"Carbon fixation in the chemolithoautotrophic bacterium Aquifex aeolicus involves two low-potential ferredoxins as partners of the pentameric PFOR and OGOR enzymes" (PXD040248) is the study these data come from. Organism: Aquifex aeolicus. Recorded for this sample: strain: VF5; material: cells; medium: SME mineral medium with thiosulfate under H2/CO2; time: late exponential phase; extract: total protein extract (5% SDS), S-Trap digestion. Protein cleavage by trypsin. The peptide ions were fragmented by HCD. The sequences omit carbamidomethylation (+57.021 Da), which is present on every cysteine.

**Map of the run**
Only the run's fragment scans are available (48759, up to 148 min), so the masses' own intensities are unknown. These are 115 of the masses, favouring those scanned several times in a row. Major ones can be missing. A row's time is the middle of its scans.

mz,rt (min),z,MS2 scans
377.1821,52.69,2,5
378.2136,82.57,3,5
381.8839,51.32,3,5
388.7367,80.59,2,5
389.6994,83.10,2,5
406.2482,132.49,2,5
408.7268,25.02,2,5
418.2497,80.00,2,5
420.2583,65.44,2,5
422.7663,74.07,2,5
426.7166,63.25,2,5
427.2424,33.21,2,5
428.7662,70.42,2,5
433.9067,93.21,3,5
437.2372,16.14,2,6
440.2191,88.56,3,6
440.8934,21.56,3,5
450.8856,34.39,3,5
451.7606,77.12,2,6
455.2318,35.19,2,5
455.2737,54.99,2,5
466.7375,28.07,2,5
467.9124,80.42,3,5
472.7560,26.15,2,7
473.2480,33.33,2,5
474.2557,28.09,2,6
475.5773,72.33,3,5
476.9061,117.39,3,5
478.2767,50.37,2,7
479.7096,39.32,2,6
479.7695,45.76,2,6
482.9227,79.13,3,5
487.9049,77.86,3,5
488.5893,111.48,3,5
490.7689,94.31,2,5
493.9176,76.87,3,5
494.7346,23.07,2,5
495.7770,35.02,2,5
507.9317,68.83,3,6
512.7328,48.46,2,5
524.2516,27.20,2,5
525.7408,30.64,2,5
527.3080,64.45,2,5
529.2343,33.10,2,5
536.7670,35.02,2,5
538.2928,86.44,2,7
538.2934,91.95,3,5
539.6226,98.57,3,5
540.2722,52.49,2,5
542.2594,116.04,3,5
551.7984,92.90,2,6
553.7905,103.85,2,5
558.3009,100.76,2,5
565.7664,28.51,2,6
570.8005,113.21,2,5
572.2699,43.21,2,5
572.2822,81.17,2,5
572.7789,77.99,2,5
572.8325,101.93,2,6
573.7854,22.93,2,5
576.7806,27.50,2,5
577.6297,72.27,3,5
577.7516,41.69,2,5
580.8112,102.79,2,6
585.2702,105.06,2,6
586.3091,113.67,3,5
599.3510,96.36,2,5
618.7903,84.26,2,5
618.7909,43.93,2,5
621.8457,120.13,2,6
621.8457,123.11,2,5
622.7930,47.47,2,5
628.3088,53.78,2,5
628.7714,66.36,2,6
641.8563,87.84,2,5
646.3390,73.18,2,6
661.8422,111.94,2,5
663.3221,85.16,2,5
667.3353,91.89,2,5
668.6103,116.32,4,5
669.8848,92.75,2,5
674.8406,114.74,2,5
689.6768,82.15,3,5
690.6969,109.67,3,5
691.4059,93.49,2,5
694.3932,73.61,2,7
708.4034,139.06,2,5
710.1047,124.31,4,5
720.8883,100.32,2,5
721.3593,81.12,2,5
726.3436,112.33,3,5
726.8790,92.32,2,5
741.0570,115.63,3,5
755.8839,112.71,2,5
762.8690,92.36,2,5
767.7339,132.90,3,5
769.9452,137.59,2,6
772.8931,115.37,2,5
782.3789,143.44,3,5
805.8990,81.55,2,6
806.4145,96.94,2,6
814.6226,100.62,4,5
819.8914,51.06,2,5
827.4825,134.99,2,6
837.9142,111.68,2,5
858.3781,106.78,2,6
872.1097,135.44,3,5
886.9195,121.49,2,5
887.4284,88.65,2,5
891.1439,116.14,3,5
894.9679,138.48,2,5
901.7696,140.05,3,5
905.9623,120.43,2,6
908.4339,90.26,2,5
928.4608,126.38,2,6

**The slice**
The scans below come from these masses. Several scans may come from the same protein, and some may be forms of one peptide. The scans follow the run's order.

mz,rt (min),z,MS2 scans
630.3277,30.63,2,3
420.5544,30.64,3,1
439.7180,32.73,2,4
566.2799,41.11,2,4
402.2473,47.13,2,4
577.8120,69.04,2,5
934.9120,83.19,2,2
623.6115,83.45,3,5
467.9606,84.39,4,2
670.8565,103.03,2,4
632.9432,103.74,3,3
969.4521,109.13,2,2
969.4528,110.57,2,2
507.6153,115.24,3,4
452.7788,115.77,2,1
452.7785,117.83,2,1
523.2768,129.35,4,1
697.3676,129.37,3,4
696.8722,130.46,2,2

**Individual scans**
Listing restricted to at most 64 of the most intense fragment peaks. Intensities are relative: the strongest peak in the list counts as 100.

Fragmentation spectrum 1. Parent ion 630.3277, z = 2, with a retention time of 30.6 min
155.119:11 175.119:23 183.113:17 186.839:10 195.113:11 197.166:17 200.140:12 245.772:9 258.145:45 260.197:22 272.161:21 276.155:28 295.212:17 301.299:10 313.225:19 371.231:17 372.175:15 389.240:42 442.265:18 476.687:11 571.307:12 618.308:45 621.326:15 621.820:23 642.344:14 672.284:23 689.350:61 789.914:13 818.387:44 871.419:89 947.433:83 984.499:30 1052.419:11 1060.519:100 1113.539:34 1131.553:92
Peptide call: KALEEAGGDIEK (0.99)
Ion assignments: 183.11 [b2-NH3] | 200.14 [b2] | 258.15 [y2-H2O] | 276.16 [y2] | 295.21 [b3-H2O] | 313.23 [b3] | 371.23 [y3-H2O] | 372.18 [internal-LEE] | 389.24 [y3] | 442.27 [b4] | 571.31 [b5] | 618.31 [y6] | 621.33 [precursor-H2O++] | 621.82 [precursor-NH3++] | 642.34 [b6] | 689.35 [y7] | 818.39 [y8] | 871.42 [b9] | 947.43 [y9] | 984.50 [b10] | 1060.52 [y10] | 1113.54 [b11] | 1131.55 [y11]

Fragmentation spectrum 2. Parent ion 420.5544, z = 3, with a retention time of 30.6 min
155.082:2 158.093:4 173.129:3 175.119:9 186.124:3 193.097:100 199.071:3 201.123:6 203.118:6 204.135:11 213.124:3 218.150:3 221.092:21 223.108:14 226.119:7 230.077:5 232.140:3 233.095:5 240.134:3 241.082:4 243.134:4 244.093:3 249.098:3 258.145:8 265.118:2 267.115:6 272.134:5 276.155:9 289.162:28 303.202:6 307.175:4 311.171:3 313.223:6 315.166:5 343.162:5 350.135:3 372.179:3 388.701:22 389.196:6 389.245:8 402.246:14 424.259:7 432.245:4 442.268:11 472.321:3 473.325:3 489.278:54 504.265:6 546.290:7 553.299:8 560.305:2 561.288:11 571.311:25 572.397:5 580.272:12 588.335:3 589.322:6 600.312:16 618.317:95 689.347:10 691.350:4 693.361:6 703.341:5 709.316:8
Same neutral mass as scan 1, at another charge and at about the same time. Shared peaks include scan 1's b3, b4, b5, y2, y3, y6 and y7.
Peptide call: KALEEAGGDIEK (0.99)
Ion assignments: 213.12 [b4-NH3++] | 230.08 [internal-GGD] | 258.15 [y2-H2O] | 276.16 [y2] | 313.22 [b3] | 343.16 [internal-GGDI] | 372.18 [internal-LEE] | 389.25 [y3] | 424.26 [b4-H2O] | 442.27 [b4] | 504.27 [y4] | 553.30 [b5-H2O] | 561.29 [y5] | 571.31 [b5] | 618.32 [y6] | 689.35 [y7]
Another precursor seems to contribute: GYESLGGR (2+, m/z 419.71): 175.12 [y1] | 221.09 [b2] | 232.14 [y2] | 289.16 [y3] | 350.14 [b3] | 402.25 [y4] | 489.28 [y5]

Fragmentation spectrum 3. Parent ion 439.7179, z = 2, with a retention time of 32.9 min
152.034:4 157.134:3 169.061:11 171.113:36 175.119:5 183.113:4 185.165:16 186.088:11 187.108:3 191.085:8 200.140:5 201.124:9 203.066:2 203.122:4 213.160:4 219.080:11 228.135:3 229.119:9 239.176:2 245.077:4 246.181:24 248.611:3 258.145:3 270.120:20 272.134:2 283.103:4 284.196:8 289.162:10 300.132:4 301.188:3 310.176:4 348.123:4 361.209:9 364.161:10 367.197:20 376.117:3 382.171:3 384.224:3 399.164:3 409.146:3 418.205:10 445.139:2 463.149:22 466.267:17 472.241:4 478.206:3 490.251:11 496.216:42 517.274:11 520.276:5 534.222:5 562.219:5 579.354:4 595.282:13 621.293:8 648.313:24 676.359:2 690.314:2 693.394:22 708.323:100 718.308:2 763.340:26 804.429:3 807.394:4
Peptide call: AVSMEDVK (0.99)
Ion assignments: 171.11 [b2] | 246.18 [y2] | 258.15 [b3] | 348.12 [internal-SME] | 361.21 [y3] | 376.12 [internal-MED] | 463.15 [internal-SMED] | 472.24 [y4-H2O] | 490.25 [y4] | 621.29 [y5] | 690.31 [y6-H2O] | 708.32 [y6] | 807.39 [y7]

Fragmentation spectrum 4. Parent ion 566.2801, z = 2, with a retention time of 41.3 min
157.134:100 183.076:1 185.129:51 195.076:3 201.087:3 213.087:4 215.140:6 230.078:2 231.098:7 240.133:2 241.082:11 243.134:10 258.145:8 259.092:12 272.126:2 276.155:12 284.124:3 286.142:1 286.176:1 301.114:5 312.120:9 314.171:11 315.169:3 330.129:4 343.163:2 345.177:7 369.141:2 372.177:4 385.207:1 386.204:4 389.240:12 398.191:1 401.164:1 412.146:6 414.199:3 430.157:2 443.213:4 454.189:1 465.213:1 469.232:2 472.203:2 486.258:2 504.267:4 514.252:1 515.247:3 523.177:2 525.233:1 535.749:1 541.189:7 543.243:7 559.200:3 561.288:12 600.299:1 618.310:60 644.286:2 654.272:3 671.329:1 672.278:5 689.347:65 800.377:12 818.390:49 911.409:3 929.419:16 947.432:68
Against scan 1, this peptide measures about 128.10 Da lighter. Recurring here: that scan's y2, y3, y6, y7, y8 and y9. Moved by the same mass: scan 1's b3 to 185.13 (b2 here), b4 to 314.17 (b3 here), b5 to 443.21 (b4 here), b6 to 514.25 (b5 here).
Peptide call: ALEEAGGDIEK (0.99)
Ion assignments: 157.13 [a2] | 183.08 [internal-EA-H2O] | 185.13 [b2] | 201.09 [internal-EA] | 215.14 [internal-LE-CO] | 230.08 [internal-GGD] | 231.10 [internal-EE-CO] | 241.08 [internal-EE-H2O] | 243.13 [internal-LE] | 258.15 [y2-H2O] | 259.09 [internal-EE] | 276.16 [y2] | 286.14 [internal-GDI] | 286.18 [a3] | 301.11 [internal-AGGD] | 312.12 [internal-EEA-H2O] | 314.17 [b3] | 330.13 [internal-EEA] | 343.16 [internal-GGDI] | 345.18 [y7++] | 372.18 [internal-LEE] | 389.24 [y3] | 443.21 [b4] | 465.21 [y9-H2O++] | 486.26 [y4-H2O] | 504.27 [y4] | 514.25 [b5] | 561.29 [y5] | 600.30 [y6-H2O] | 618.31 [y6] | 689.35 [y7] | 800.38 [y8-H2O] | 818.39 [y8] | 929.42 [y9-H2O] | 947.43 [y9]

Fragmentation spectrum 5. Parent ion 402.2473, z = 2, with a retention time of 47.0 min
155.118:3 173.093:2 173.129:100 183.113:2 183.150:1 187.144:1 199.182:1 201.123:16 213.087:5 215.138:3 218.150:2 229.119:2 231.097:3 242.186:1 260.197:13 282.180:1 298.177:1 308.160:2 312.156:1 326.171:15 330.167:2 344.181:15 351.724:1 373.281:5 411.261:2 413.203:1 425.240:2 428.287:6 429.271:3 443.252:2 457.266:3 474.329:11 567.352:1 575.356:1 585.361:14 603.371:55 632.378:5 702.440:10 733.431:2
Peptide call: TVETLIK (0.99)
Ion assignments: 173.13 [a2] | 183.11 [b2-H2O] | 187.14 [internal-TL-CO] | 201.12 [b2] | 213.09 [internal-ET-H2O] | 215.14 [internal-TL] | 229.12 [internal-VE] | 231.10 [internal-ET] | 242.19 [y2-H2O] | 260.20 [y2] | 312.16 [b3-H2O] | 326.17 [internal-ETL-H2O] | 330.17 [b3] | 344.18 [internal-ETL] | 351.72 [y6++] | 373.28 [y3] | 413.20 [b4-H2O] | 443.25 [internal-VETL] | 457.27 [internal-ETLI] | 474.33 [y4] | 585.36 [y5-H2O] | 603.37 [y5] | 702.44 [y6]

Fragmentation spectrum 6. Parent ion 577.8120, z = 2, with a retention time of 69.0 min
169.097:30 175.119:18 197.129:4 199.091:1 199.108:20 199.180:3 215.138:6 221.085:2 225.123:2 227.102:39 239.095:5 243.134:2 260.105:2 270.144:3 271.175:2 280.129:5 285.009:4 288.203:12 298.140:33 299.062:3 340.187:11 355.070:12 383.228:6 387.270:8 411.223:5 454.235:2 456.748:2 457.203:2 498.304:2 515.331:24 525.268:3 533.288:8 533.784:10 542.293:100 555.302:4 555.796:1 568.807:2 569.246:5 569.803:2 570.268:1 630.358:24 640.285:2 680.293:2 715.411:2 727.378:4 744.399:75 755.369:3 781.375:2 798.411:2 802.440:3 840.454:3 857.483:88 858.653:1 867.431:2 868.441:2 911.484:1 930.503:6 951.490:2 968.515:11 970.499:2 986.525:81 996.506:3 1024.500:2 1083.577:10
Peptide call: APELNDQVLR (0.99)
Ion assignments: 169.10 [b2] | 175.12 [y1] | 199.11 [internal-PE-CO] | 215.14 [internal-EL-CO] | 225.12 [internal-EL-H2O] | 227.10 [internal-PE] | 243.13 [internal-EL] | 270.14 [a3] | 271.18 [y2-NH3] | 280.13 [b3-H2O] | 288.20 [y2] | 298.14 [b3] | 340.19 [internal-PEL] | 383.23 [a4] | 387.27 [y3] | 411.22 [b4] | 457.20 [internal-NDQV] | 498.30 [y4-NH3] | 515.33 [y4] | 525.27 [b5] | 533.29 [y9-H2O++] | 533.78 [y9-NH3++] | 542.29 [y9++] | 568.81 [precursor-H2O++] | 630.36 [y5] | 727.38 [y6-NH3] | 744.40 [y6] | 840.45 [y7-NH3] | 857.48 [y7] | 968.52 [y8-H2O] | 986.53 [y8] | 1083.58 [y9]

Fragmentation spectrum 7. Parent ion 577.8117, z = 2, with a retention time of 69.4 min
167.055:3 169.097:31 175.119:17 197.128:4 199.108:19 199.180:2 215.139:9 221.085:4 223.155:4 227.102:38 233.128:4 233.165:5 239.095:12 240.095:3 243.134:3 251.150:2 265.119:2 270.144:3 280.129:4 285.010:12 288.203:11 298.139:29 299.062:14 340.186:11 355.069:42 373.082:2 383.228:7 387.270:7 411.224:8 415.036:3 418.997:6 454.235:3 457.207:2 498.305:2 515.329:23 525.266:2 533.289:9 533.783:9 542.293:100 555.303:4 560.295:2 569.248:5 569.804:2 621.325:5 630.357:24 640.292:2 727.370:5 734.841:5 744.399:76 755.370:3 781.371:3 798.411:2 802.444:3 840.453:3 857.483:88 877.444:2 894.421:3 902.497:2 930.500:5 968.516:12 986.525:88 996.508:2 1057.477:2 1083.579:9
The same precursor as scan 6 and at about the same time. The peaks in common include scan 6's y3, y4, y5, y6, y7, y8, y9 and y9++.
Peptide call: APELNDQVLR (0.99)
Ion assignments: 169.10 [b2] | 175.12 [y1] | 199.11 [internal-PE-CO] | 215.14 [internal-EL-CO] | 227.10 [internal-PE] | 243.13 [internal-EL] | 270.14 [a3] | 280.13 [b3-H2O] | 288.20 [y2] | 298.14 [b3] | 340.19 [internal-PEL] | 383.23 [a4] | 387.27 [y3] | 411.22 [b4] | 457.21 [internal-NDQV] | 498.31 [y4-NH3] | 515.33 [y4] | 525.27 [b5] | 533.29 [y9-H2O++] | 533.78 [y9-NH3++] | 542.29 [y9++] | 630.36 [y5] | 640.29 [b6] | 727.37 [y6-NH3] | 744.40 [y6] | 840.45 [y7-NH3] | 857.48 [y7] | 968.52 [y8-H2O] | 986.53 [y8] | 1083.58 [y9]

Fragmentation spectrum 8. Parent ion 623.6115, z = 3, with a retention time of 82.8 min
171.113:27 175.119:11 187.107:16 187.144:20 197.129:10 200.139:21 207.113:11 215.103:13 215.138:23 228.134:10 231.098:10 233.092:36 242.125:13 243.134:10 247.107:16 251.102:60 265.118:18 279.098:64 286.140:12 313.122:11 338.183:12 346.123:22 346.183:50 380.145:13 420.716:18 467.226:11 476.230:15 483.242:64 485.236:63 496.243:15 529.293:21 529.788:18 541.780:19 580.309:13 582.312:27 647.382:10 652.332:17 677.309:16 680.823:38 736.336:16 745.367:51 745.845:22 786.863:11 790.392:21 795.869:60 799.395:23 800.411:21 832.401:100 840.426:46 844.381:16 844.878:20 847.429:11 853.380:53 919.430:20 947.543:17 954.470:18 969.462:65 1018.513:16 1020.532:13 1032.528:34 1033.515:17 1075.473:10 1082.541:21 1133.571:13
Peptide call: YDTEDYLHSYVHGGGR (0.99)
Ion assignments: 175.12 [y1] | 231.10 [internal-TE] | 242.13 [y5++] | 251.10 [a2] | 279.10 [b2] | 346.12 [internal-DTE] | 346.18 [y4] | 380.15 [b3] | 476.23 [y9-H2O++] | 483.24 [y5] | 485.24 [y9++] | 541.78 [y10++] | 582.31 [y6] | 680.82 [y12++] | 736.34 [y13-H2O++] | 745.37 [y7] | 786.86 [y14-H2O++] | 795.87 [y14++] | 832.40 [y8] | 844.38 [y15-H2O++] | 844.88 [y15-H2O++ M+1] | 853.38 [y15++] | 969.46 [y9] | 1082.54 [y10]
Another precursor seems to contribute: EYNPYLEYR (2+, m/z 623.79): 338.18 [y2] | 467.23 [y3] | 580.31 [y4] | 840.43 [y6] | 954.47 [y7]

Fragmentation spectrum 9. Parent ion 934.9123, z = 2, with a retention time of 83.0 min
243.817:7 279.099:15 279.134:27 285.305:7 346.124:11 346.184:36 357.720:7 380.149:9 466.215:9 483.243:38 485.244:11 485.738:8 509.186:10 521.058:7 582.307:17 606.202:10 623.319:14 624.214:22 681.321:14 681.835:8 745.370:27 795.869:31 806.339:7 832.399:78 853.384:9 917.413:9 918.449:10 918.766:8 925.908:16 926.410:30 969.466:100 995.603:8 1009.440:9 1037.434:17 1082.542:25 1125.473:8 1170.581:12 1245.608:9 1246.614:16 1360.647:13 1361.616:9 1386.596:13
The same neutral mass as scan 8, in a different charge state and at about the same time. Shared peaks include that scan's y6, y7, y8, y9, y9++, y10, y14++ and y15++.
Peptide call: YDTEDYLHSYVHGGGR (0.99)
Ion assignments: 279.10 [b2] | 346.12 [internal-DTE] | 346.18 [y4] | 380.15 [b3] | 466.22 [y5-NH3] | 483.24 [y5] | 485.24 [y9++] | 509.19 [b4] | 582.31 [y6] | 606.20 [b5-H2O] | 623.32 [y11++] | 624.21 [b5] | 745.37 [y7] | 795.87 [y14++] | 832.40 [y8] | 853.38 [y15++] | 925.91 [precursor-H2O++] | 926.41 [precursor-NH3++] | 969.47 [y9] | 1037.43 [b8] | 1082.54 [y10] | 1245.61 [y11] | 1360.65 [y12] | 1386.60 [b11]

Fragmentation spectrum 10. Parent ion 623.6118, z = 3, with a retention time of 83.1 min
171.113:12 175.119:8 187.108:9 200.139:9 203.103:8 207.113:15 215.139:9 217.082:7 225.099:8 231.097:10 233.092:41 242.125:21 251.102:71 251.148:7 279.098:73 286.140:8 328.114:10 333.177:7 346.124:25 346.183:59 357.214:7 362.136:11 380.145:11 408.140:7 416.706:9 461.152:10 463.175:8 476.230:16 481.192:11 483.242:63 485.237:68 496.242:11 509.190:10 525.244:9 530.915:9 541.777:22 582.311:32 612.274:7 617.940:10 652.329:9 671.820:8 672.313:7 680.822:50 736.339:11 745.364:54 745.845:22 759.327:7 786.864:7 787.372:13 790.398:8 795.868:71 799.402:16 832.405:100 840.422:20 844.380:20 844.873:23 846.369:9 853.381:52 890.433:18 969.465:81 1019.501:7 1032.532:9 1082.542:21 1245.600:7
The same precursor as scan 8 and at about the same time. Shared peaks include that scan's y8, y9, y9++, y10, y10++, y12++, y14++ and y15++.
Peptide call: YDTEDYLHSYVHGGGR (0.99)
Ion assignments: 175.12 [y1] | 203.10 [internal-TE-CO] | 217.08 [internal-DT] | 225.10 [internal-HS] | 231.10 [internal-TE] | 242.13 [y5++] | 251.10 [a2] | 251.15 [internal-LH] | 279.10 [b2] | 328.11 [internal-DTE-H2O] | 346.12 [internal-DTE] | 346.18 [y4] | 362.14 [b3-H2O] | 380.15 [b3] | 408.14 [internal-EDY] | 416.71 [y8++] | 461.15 [internal-DTED] | 476.23 [y9-H2O++] | 481.19 [a4] | 483.24 [y5] | 485.24 [y9++] | 509.19 [b4] | 530.92 [y14+++] | 541.78 [y10++] | 582.31 [y6] | 617.94 [precursor-NH3+++] | 671.82 [y12-H2O++] | 672.31 [y12-NH3++] | 680.82 [y12++] | 736.34 [y13-H2O++] | 786.86 [y14-H2O++] | 787.37 [y14-H2O++ M+1] | 795.87 [y14++] | 832.41 [y8] | 844.38 [y15-H2O++] | 844.87 [y15-NH3++] | 853.38 [y15++] | 969.47 [y9] | 1082.54 [y10]

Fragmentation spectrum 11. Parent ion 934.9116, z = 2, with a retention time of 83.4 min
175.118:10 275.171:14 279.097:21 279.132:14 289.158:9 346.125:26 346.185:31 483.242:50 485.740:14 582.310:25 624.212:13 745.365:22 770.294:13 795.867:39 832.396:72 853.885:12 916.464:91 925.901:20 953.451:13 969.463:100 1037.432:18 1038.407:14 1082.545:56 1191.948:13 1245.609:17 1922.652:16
The same precursor as scan 9 and at about the same time. The peaks in common include that scan's y5, y6, y7, y8, y9, y10, y11 and y14++.
Peptide call: YDTEDYLHSYVHGGGR (0.99)
Ion assignments: 175.12 [y1] | 279.10 [b2] | 289.16 [y3] | 346.13 [internal-DTE] | 346.19 [y4] | 483.24 [y5] | 582.31 [y6] | 624.21 [b5] | 745.37 [y7] | 795.87 [y14++] | 832.40 [y8] | 925.90 [precursor-H2O++] | 969.46 [y9] | 1037.43 [b8] | 1082.55 [y10] | 1245.61 [y11]

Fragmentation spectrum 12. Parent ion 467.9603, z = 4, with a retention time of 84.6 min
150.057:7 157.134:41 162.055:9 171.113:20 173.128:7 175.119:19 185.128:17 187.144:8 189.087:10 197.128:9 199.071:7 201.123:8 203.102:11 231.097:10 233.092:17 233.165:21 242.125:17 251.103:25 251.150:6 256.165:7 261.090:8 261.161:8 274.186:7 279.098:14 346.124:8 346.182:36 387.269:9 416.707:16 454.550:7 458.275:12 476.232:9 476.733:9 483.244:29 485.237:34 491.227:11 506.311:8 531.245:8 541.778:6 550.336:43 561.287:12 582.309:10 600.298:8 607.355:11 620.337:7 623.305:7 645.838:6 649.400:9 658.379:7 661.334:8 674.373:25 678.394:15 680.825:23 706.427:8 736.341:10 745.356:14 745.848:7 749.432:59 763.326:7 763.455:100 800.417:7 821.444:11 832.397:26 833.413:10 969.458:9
The same neutral mass as scan 8, at another charge, but 2 min later. The peaks in common include scan 8's y5, y5++, y6, y8, y9, y9++, y10++ and y12++.
Peptide call: YDTEDYLHSYVHGGGR (0.99)
Ion assignments: 175.12 [y1] | 242.13 [y5++] | 251.10 [a2] | 261.09 [b2-H2O] | 279.10 [b2] | 346.12 [internal-DTE] | 346.18 [y4] | 416.71 [y8++] | 476.23 [y9-H2O++] | 476.73 [y9-H2O++ M+1] | 483.24 [y5] | 485.24 [y9++] | 541.78 [y10++] | 582.31 [y6] | 623.31 [y11++] | 680.83 [y12++] | 736.34 [y13-H2O++] | 745.36 [y13++] | 832.40 [y8] | 969.46 [y9]
Another precursor seems to contribute: GLGGVYLVR (2+, m/z 467.28): 171.11 [b2] | 274.19 [y2] | 387.27 [y3] | 550.34 [y4] | 649.40 [y5] | 706.43 [y6]

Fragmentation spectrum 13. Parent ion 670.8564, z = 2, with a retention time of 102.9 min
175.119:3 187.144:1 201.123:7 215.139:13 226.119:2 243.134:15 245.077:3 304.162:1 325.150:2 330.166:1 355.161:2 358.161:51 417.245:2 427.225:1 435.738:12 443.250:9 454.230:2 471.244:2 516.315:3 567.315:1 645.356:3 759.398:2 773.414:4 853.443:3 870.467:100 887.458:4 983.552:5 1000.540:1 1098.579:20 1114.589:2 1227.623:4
Peptide call: IEDIPQEVLER (0.99)
Ion assignments: 175.12 [y1] | 215.14 [a2] | 226.12 [internal-PQ] | 243.13 [b2] | 245.08 [internal-ED] | 304.16 [y2] | 330.17 [a3] | 355.16 [internal-PQE] | 358.16 [b3] | 417.25 [y3] | 427.23 [y7-NH3++] | 435.74 [y7++] | 443.25 [a4] | 454.23 [internal-DIPQ] | 471.24 [b4] | 516.32 [y4] | 567.32 [internal-PQEVL] | 645.36 [y5] | 773.41 [y6] | 853.44 [y7-NH3] | 870.47 [y7] | 983.55 [y8] | 1098.58 [y9] | 1227.62 [y10]

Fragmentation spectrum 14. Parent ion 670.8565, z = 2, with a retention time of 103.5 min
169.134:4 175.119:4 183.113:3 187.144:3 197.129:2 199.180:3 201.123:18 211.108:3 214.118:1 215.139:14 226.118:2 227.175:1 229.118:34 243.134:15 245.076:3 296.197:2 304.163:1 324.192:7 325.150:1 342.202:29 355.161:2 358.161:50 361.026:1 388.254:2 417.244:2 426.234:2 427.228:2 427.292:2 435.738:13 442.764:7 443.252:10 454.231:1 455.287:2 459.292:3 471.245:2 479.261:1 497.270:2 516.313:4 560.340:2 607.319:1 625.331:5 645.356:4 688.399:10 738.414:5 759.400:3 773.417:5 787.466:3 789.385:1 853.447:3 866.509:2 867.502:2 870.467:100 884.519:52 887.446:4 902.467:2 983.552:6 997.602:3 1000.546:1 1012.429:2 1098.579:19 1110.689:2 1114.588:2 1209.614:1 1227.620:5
Same precursor as scan 13. The peaks in common include that scan's y4, y5, y6, y7, y7++, y8, y9 and y10.
Peptide call: IEDIPQEVLER (0.99)
Ion assignments: 175.12 [y1] | 215.14 [a2] | 226.12 [internal-PQ] | 243.13 [b2] | 245.08 [internal-ED] | 304.16 [y2] | 355.16 [internal-PQE] | 358.16 [b3] | 417.24 [y3] | 427.23 [y7-NH3++] | 435.74 [y7++] | 443.25 [a4] | 454.23 [internal-DIPQ] | 471.25 [b4] | 516.31 [y4] | 645.36 [y5] | 773.42 [y6] | 853.45 [y7-NH3] | 870.47 [y7] | 983.55 [y8] | 1098.58 [y9] | 1209.61 [y10-H2O] | 1227.62 [y10]
Another precursor seems to contribute: EVLIPVGATAQIK (2+, m/z 669.90): 229.12 [b2] | 342.20 [b3] | 388.25 [y3] | 455.29 [b4] | 459.29 [y4] | 560.34 [y5] | 688.40 [y7] | 787.47 [y8] | 884.52 [y9] | 997.60 [y10] | 1110.69 [y11]

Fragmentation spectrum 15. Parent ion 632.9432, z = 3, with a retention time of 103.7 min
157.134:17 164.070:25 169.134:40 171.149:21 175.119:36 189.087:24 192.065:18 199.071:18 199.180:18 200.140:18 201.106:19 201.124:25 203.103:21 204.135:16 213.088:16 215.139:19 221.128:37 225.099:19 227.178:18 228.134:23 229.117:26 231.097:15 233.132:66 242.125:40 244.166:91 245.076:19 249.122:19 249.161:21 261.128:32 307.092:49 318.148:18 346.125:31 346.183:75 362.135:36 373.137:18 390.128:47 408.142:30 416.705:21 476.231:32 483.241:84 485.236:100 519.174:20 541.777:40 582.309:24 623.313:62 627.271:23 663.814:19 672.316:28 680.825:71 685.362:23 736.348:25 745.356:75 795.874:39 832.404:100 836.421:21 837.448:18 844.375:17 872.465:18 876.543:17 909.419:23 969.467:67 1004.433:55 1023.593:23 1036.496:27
Compared with scan 10, the neutral mass is about 27.99 Da heavier. Shared peaks include scan 10's y6, y8, y8++, y9, y9++, y10++, y12++ and y14++. Shifted by that mass: scan 10's b2 to 307.09, b3 to 408.14.
Peptide call: [+27.9949]-YDTEDYLHSYVHGGGR (0.85)
Ion assignments: 164.07 [a1] | 175.12 [y1] | 192.07 [b1] | 203.10 [internal-TE-CO] | 213.09 [internal-TE-H2O] | 225.10 [internal-HS] | 231.10 [internal-TE] | 242.13 [y5++] | 245.08 [internal-ED] | 307.09 [b2] | 346.13 [internal-DTE] | 346.18 [y4] | 390.13 [b3-H2O] | 408.14 [b3] | 416.71 [y8++] | 476.23 [y9-H2O++] | 483.24 [y5] | 485.24 [y9++] | 519.17 [b4-H2O] | 541.78 [y10++] | 582.31 [y6] | 623.31 [y11++] | 627.27 [precursor-NH3+++] | 672.32 [y12-NH3++] | 680.83 [y12++] | 736.35 [y13-H2O++] | 795.87 [y14++] | 832.40 [y8] | 844.38 [y15-H2O++] | 969.47 [y9]

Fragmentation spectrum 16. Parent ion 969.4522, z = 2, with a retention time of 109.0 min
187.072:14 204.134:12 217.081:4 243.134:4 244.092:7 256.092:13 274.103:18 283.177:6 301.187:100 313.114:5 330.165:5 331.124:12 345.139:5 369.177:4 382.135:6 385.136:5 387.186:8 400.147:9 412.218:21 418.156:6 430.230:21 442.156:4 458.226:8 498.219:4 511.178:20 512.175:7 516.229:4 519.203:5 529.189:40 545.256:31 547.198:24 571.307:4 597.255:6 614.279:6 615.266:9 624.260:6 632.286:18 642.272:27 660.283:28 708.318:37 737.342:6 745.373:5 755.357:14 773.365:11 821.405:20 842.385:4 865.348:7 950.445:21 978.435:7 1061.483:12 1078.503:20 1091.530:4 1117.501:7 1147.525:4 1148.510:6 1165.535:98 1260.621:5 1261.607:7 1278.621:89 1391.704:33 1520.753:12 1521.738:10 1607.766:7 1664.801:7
Peptide call: SGEGSEILSQELYDEPGK (0.99)
Ion assignments: 187.07 [internal-GE] | 204.13 [y2] | 217.08 [internal-SE] | 243.13 [internal-EI] | 244.09 [internal-GEG] | 256.09 [b3-H2O] | 274.10 [b3] | 283.18 [y3-H2O] | 301.19 [y3] | 313.11 [b4-H2O] | 330.17 [internal-SEI] | 331.12 [b4] | 345.14 [internal-SQE] | 387.19 [internal-GSEI] | 400.15 [b5-H2O] | 412.22 [y4-H2O] | 418.16 [b5] | 430.23 [y4] | 458.23 [internal-LSQE] | 519.20 [a6] | 529.19 [b6-H2O] | 545.26 [y5] | 547.20 [b6] | 632.29 [a7] | 642.27 [b7-H2O] | 660.28 [b7] | 708.32 [y6] | 745.37 [a8] | 755.36 [b8-H2O] | 773.37 [b8] | 821.41 [y7] | 842.39 [b9-H2O] | 950.45 [y8] | 1061.48 [y9-NH3] | 1078.50 [y9] | 1117.50 [b11] | 1147.53 [y10-H2O] | 1148.51 [y10-NH3] | 1165.54 [y10] | 1278.62 [y11] | 1391.70 [y12] | 1520.75 [y13] | 1607.77 [y14] | 1664.80 [y15]

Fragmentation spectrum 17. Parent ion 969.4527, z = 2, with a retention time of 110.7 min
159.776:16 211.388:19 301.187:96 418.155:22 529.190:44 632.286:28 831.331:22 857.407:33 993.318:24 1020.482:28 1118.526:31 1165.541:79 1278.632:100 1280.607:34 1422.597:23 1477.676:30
Same precursor as scan 16, but 2 min later. Recurring here: scan 16's b5, y3, y10 and y11.
Peptide call: SGEGSEILSQELYDEPGK (0.60)
Ion assignments: 301.19 [y3] | 418.16 [b5] | 529.19 [b6-H2O] | 1165.54 [y10] | 1278.63 [y11]

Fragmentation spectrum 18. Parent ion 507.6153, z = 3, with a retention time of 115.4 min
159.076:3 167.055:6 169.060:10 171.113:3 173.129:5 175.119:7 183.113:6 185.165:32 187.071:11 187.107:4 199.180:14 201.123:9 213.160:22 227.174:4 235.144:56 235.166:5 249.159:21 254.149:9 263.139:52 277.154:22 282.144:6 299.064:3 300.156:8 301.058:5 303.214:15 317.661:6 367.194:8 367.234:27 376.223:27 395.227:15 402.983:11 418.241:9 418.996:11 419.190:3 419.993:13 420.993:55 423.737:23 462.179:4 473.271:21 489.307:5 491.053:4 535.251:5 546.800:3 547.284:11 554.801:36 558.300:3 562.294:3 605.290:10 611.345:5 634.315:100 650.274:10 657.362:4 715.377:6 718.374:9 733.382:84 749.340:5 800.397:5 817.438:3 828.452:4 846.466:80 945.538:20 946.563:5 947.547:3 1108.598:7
Peptide call: EGLIYVIVSEDRK (0.99)
Ion assignments: 159.08 [a2] | 169.06 [b2-H2O] | 171.11 [internal-GL] | 185.17 [internal-VI-CO] | 187.07 [b2] | 187.11 [internal-VS] | 199.18 [internal-LI-CO] | 213.16 [internal-VI] | 227.17 [internal-LI] | 235.14 [internal-YV-CO] | 249.16 [internal-IY-CO] | 263.14 [internal-YV] | 277.15 [internal-IY] | 282.14 [b3-H2O] | 300.16 [b3] | 303.21 [y2] | 317.66 [y5++] | 367.19 [y6++] | 376.22 [internal-IYV] | 395.23 [b4-H2O] | 418.24 [y3] | 423.74 [y7++] | 473.27 [y8++] | 489.31 [internal-LIYV] | 547.28 [y4] | 554.80 [y9++] | 611.35 [y10++] | 634.32 [y5] | 657.36 [b6-H2O] | 715.38 [y6-H2O] | 733.38 [y6] | 828.45 [y7-H2O] | 846.47 [y7] | 945.54 [y8] | 1108.60 [y9]

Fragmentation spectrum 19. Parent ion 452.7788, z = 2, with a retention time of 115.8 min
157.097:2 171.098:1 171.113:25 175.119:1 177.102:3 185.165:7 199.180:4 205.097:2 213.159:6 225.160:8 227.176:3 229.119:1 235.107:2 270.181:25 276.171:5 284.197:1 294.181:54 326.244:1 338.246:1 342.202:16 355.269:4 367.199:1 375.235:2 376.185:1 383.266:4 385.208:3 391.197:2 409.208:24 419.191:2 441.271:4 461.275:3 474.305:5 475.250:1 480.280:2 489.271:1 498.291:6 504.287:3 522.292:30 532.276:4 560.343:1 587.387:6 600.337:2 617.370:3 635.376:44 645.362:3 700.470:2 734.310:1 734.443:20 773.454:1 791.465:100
Peptide call: IGVLLDFK (0.99)
Ion assignments: 157.10 [internal-GV] | 171.11 [b2] | 185.17 [internal-VL-CO] | 199.18 [internal-LL-CO] | 213.16 [internal-VL] | 227.18 [internal-LL] | 229.12 [internal-LD] | 270.18 [b3] | 276.17 [y2-H2O] | 294.18 [y2] | 326.24 [internal-VLL] | 342.20 [internal-LLD] | 355.27 [a4] | 376.19 [internal-LDF] | 383.27 [b4] | 391.20 [y3-H2O] | 409.21 [y3] | 441.27 [internal-VLLD] | 489.27 [internal-LLDF] | 522.29 [y4] | 617.37 [y5-H2O] | 635.38 [y5] | 734.44 [y6] | 773.45 [y7-H2O] | 791.47 [y7]

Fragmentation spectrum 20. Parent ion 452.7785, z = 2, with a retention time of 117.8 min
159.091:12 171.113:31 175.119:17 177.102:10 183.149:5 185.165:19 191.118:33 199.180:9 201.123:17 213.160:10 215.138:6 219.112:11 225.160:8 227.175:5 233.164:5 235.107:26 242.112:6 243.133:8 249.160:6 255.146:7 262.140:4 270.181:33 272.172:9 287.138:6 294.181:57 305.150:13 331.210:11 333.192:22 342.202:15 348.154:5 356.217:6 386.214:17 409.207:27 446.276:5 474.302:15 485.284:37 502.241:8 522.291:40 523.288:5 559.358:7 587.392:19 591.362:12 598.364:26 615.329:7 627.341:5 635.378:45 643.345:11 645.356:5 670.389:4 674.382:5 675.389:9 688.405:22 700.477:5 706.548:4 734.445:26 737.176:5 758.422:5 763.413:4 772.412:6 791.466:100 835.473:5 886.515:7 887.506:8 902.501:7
The same precursor as scan 19, but 2 min later. Recurring here: scan 19's b2, b3, y2, y3, y4, y5, y6 and y7.
Peptide call: IGVLLDFK (0.99)
Ion assignments: 171.11 [b2] | 270.18 [b3] | 294.18 [y2] | 342.20 [internal-LLD] | 409.21 [y3] | 522.29 [y4] | 635.38 [y5] | 734.45 [y6] | 791.47 [y7]
Another precursor seems to contribute: AFEILWK (2+, m/z 453.76): 219.11 [b2] | 333.19 [y2] | 348.15 [b3] | 446.28 [y3] | 559.36 [y4] | 688.41 [y5] | 835.47 [y6]

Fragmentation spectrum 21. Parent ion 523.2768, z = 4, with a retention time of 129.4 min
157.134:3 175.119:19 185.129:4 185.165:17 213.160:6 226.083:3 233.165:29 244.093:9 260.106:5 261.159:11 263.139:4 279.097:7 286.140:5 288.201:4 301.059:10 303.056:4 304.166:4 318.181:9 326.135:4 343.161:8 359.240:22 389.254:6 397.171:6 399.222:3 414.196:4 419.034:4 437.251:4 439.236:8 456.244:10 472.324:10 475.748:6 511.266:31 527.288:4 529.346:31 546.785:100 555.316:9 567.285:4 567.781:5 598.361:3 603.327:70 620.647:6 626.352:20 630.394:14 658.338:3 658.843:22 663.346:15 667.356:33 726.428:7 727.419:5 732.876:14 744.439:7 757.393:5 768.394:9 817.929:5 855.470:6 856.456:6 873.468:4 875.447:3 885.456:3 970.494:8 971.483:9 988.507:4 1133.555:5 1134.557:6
Peptide call: LVQDVAMQIAAMRPEYVR (0.99)
Ion assignments: 157.13 [internal-IA-CO] | 175.12 [y1] | 185.13 [internal-IA] | 185.17 [a2] | 213.16 [b2] | 244.09 [internal-QD] | 260.11 [internal-MQ] | 263.14 [internal-YV] | 286.14 [internal-DVA] | 343.16 [internal-VQD] | 414.20 [internal-QDVA] | 437.25 [y3] | 456.24 [b4] | 475.75 [y7++] | 511.27 [y8++] | 546.79 [y9++] | 555.32 [b5] | 603.33 [y10++] | 626.35 [b6] | 658.84 [y11-NH3++] | 663.35 [y5] | 667.36 [y11++] | 732.88 [y12++] | 757.39 [b7] | 768.39 [y13++] | 817.93 [y14++] | 875.45 [y15++] | 885.46 [b8]

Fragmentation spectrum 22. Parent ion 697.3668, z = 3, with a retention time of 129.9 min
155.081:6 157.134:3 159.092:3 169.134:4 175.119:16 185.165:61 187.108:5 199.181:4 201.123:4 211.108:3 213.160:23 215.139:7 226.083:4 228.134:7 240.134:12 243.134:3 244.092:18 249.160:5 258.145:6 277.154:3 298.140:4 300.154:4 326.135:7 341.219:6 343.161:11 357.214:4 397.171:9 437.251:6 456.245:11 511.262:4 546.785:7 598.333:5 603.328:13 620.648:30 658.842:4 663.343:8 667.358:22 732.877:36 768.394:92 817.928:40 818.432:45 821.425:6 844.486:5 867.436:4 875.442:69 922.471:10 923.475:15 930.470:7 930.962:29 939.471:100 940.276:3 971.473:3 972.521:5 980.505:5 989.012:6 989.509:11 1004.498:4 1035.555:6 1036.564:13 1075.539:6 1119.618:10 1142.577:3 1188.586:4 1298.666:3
Same neutral mass as scan 21, at another charge. The peaks in common include scan 21's y8++, y9++, y10++, y11++, y12++, y13++, y14++ and y15++.
Peptide call: LVQDVAMQIAAMRPEYVR (0.99)
Ion assignments: 175.12 [y1] | 185.17 [a2] | 213.16 [b2] | 228.13 [internal-VQ] | 244.09 [internal-QD] | 341.22 [b3] | 343.16 [internal-VQD] | 437.25 [y3] | 456.25 [b4] | 511.26 [y8++] | 546.79 [y9++] | 603.33 [y10++] | 658.84 [y11-NH3++] | 663.34 [y5] | 667.36 [y11++] | 732.88 [y12++] | 768.39 [y13++] | 817.93 [y14++] | 818.43 [y14++ M+1] | 867.44 [b8-H2O] | 875.44 [y15++] | 930.47 [y16-H2O++] | 930.96 [y16-NH3++] | 939.47 [y16++] | 989.01 [y17++] | 989.51 [y17++ M+1] | 1004.50 [y8-NH3] | 1075.54 [y9-NH3]

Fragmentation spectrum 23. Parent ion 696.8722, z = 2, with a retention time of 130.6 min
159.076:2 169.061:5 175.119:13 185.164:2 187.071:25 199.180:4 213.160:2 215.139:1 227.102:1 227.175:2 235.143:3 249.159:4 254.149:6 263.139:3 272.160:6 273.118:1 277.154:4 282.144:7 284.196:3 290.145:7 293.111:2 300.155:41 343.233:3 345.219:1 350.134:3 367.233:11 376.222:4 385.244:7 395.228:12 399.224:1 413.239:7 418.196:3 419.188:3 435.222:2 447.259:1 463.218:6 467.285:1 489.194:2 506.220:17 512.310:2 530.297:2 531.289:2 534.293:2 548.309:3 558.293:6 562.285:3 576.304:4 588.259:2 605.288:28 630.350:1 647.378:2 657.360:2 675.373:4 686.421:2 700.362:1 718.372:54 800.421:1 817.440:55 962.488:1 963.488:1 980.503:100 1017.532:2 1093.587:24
Against scan 18, this peptide measures about 128.09 Da lighter. The peaks in common include that scan's b2 and b3. Moved by the same mass: scan 18's y2 to 175.12 (y1 here), y3 to 290.15 (y2 here), y4 to 419.19 (y3 here), y5 to 506.22 (y4 here), y6 to 605.29 (y5 here).
Peptide call: EGLIYVIVSEDR (0.99)
Ion assignments: 159.08 [a2] | 169.06 [b2-H2O] | 175.12 [y1] | 185.16 [internal-VI-CO] | 187.07 [b2] | 199.18 [internal-LI-CO] | 213.16 [internal-VI] | 227.18 [internal-LI] | 235.14 [internal-YV-CO] | 249.16 [internal-IY-CO] | 263.14 [internal-YV] | 272.16 [a3] | 273.12 [y2-NH3] | 277.15 [internal-IY] | 282.14 [b3-H2O] | 284.20 [internal-GLI] | 290.15 [y2] | 300.16 [b3] | 376.22 [internal-IYV] | 385.24 [a4] | 395.23 [b4-H2O] | 413.24 [b4] | 419.19 [y3] | 447.26 [internal-GLIY] | 489.19 [y4-NH3] | 506.22 [y4] | 548.31 [a5] | 558.29 [b5-H2O] | 576.30 [b5] | 588.26 [y5-NH3] | 605.29 [y5] | 647.38 [a6] | 657.36 [b6-H2O] | 675.37 [b6] | 700.36 [y6-H2O] | 718.37 [y6] | 800.42 [y7-NH3] | 817.44 [y7] | 962.49 [y8-H2O] | 963.49 [y8-H2O M+1] | 980.50 [y8] | 1093.59 [y9]

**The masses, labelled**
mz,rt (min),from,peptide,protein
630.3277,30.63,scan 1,KALEEAGGDIEK,tsf
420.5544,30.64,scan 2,KALEEAGGDIEK,tsf
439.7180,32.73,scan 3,AVSMEDVK,tsf
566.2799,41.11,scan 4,ALEEAGGDIEK,tsf
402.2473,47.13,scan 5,TVETLIK,tsf
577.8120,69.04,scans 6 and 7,APELNDQVLR,tsf
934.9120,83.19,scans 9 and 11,YDTEDYLHSYVHGGGR,tsf
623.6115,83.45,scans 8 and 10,YDTEDYLHSYVHGGGR,tsf
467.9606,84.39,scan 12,YDTEDYLHSYVHGGGR,tsf
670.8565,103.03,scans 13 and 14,IEDIPQEVLER,tsf
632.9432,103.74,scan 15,[+27.9949]-YDTEDYLHSYVHGGGR,tsf
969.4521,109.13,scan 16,SGEGSEILSQELYDEPGK,tsf
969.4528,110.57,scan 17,SGEGSEILSQELYDEPGK (uncertain),"tsf, if the peptide is right"
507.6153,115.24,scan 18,EGLIYVIVSEDRK,tsf
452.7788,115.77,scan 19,IGVLLDFK,tsf
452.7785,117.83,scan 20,IGVLLDFK,tsf
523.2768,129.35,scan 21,LVQDVAMQIAAMRPEYVR,tsf
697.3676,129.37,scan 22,LVQDVAMQIAAMRPEYVR,tsf
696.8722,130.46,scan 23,EGLIYVIVSEDR,tsf

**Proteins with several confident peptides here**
- Scans 1, 2, 3, 4, 5, 6, 7, 8, 9, 10, 11, 12, 13, 14, 15, 16, 18, 19, 20, 21, 22 and 23: 12 peptides of Elongation factor Ts (tsf, O66930). These scans cover residues 4-11, 26-37, 60-72, 113-137 and 155-217 of its 290 residues. Scan 17 may belong here too.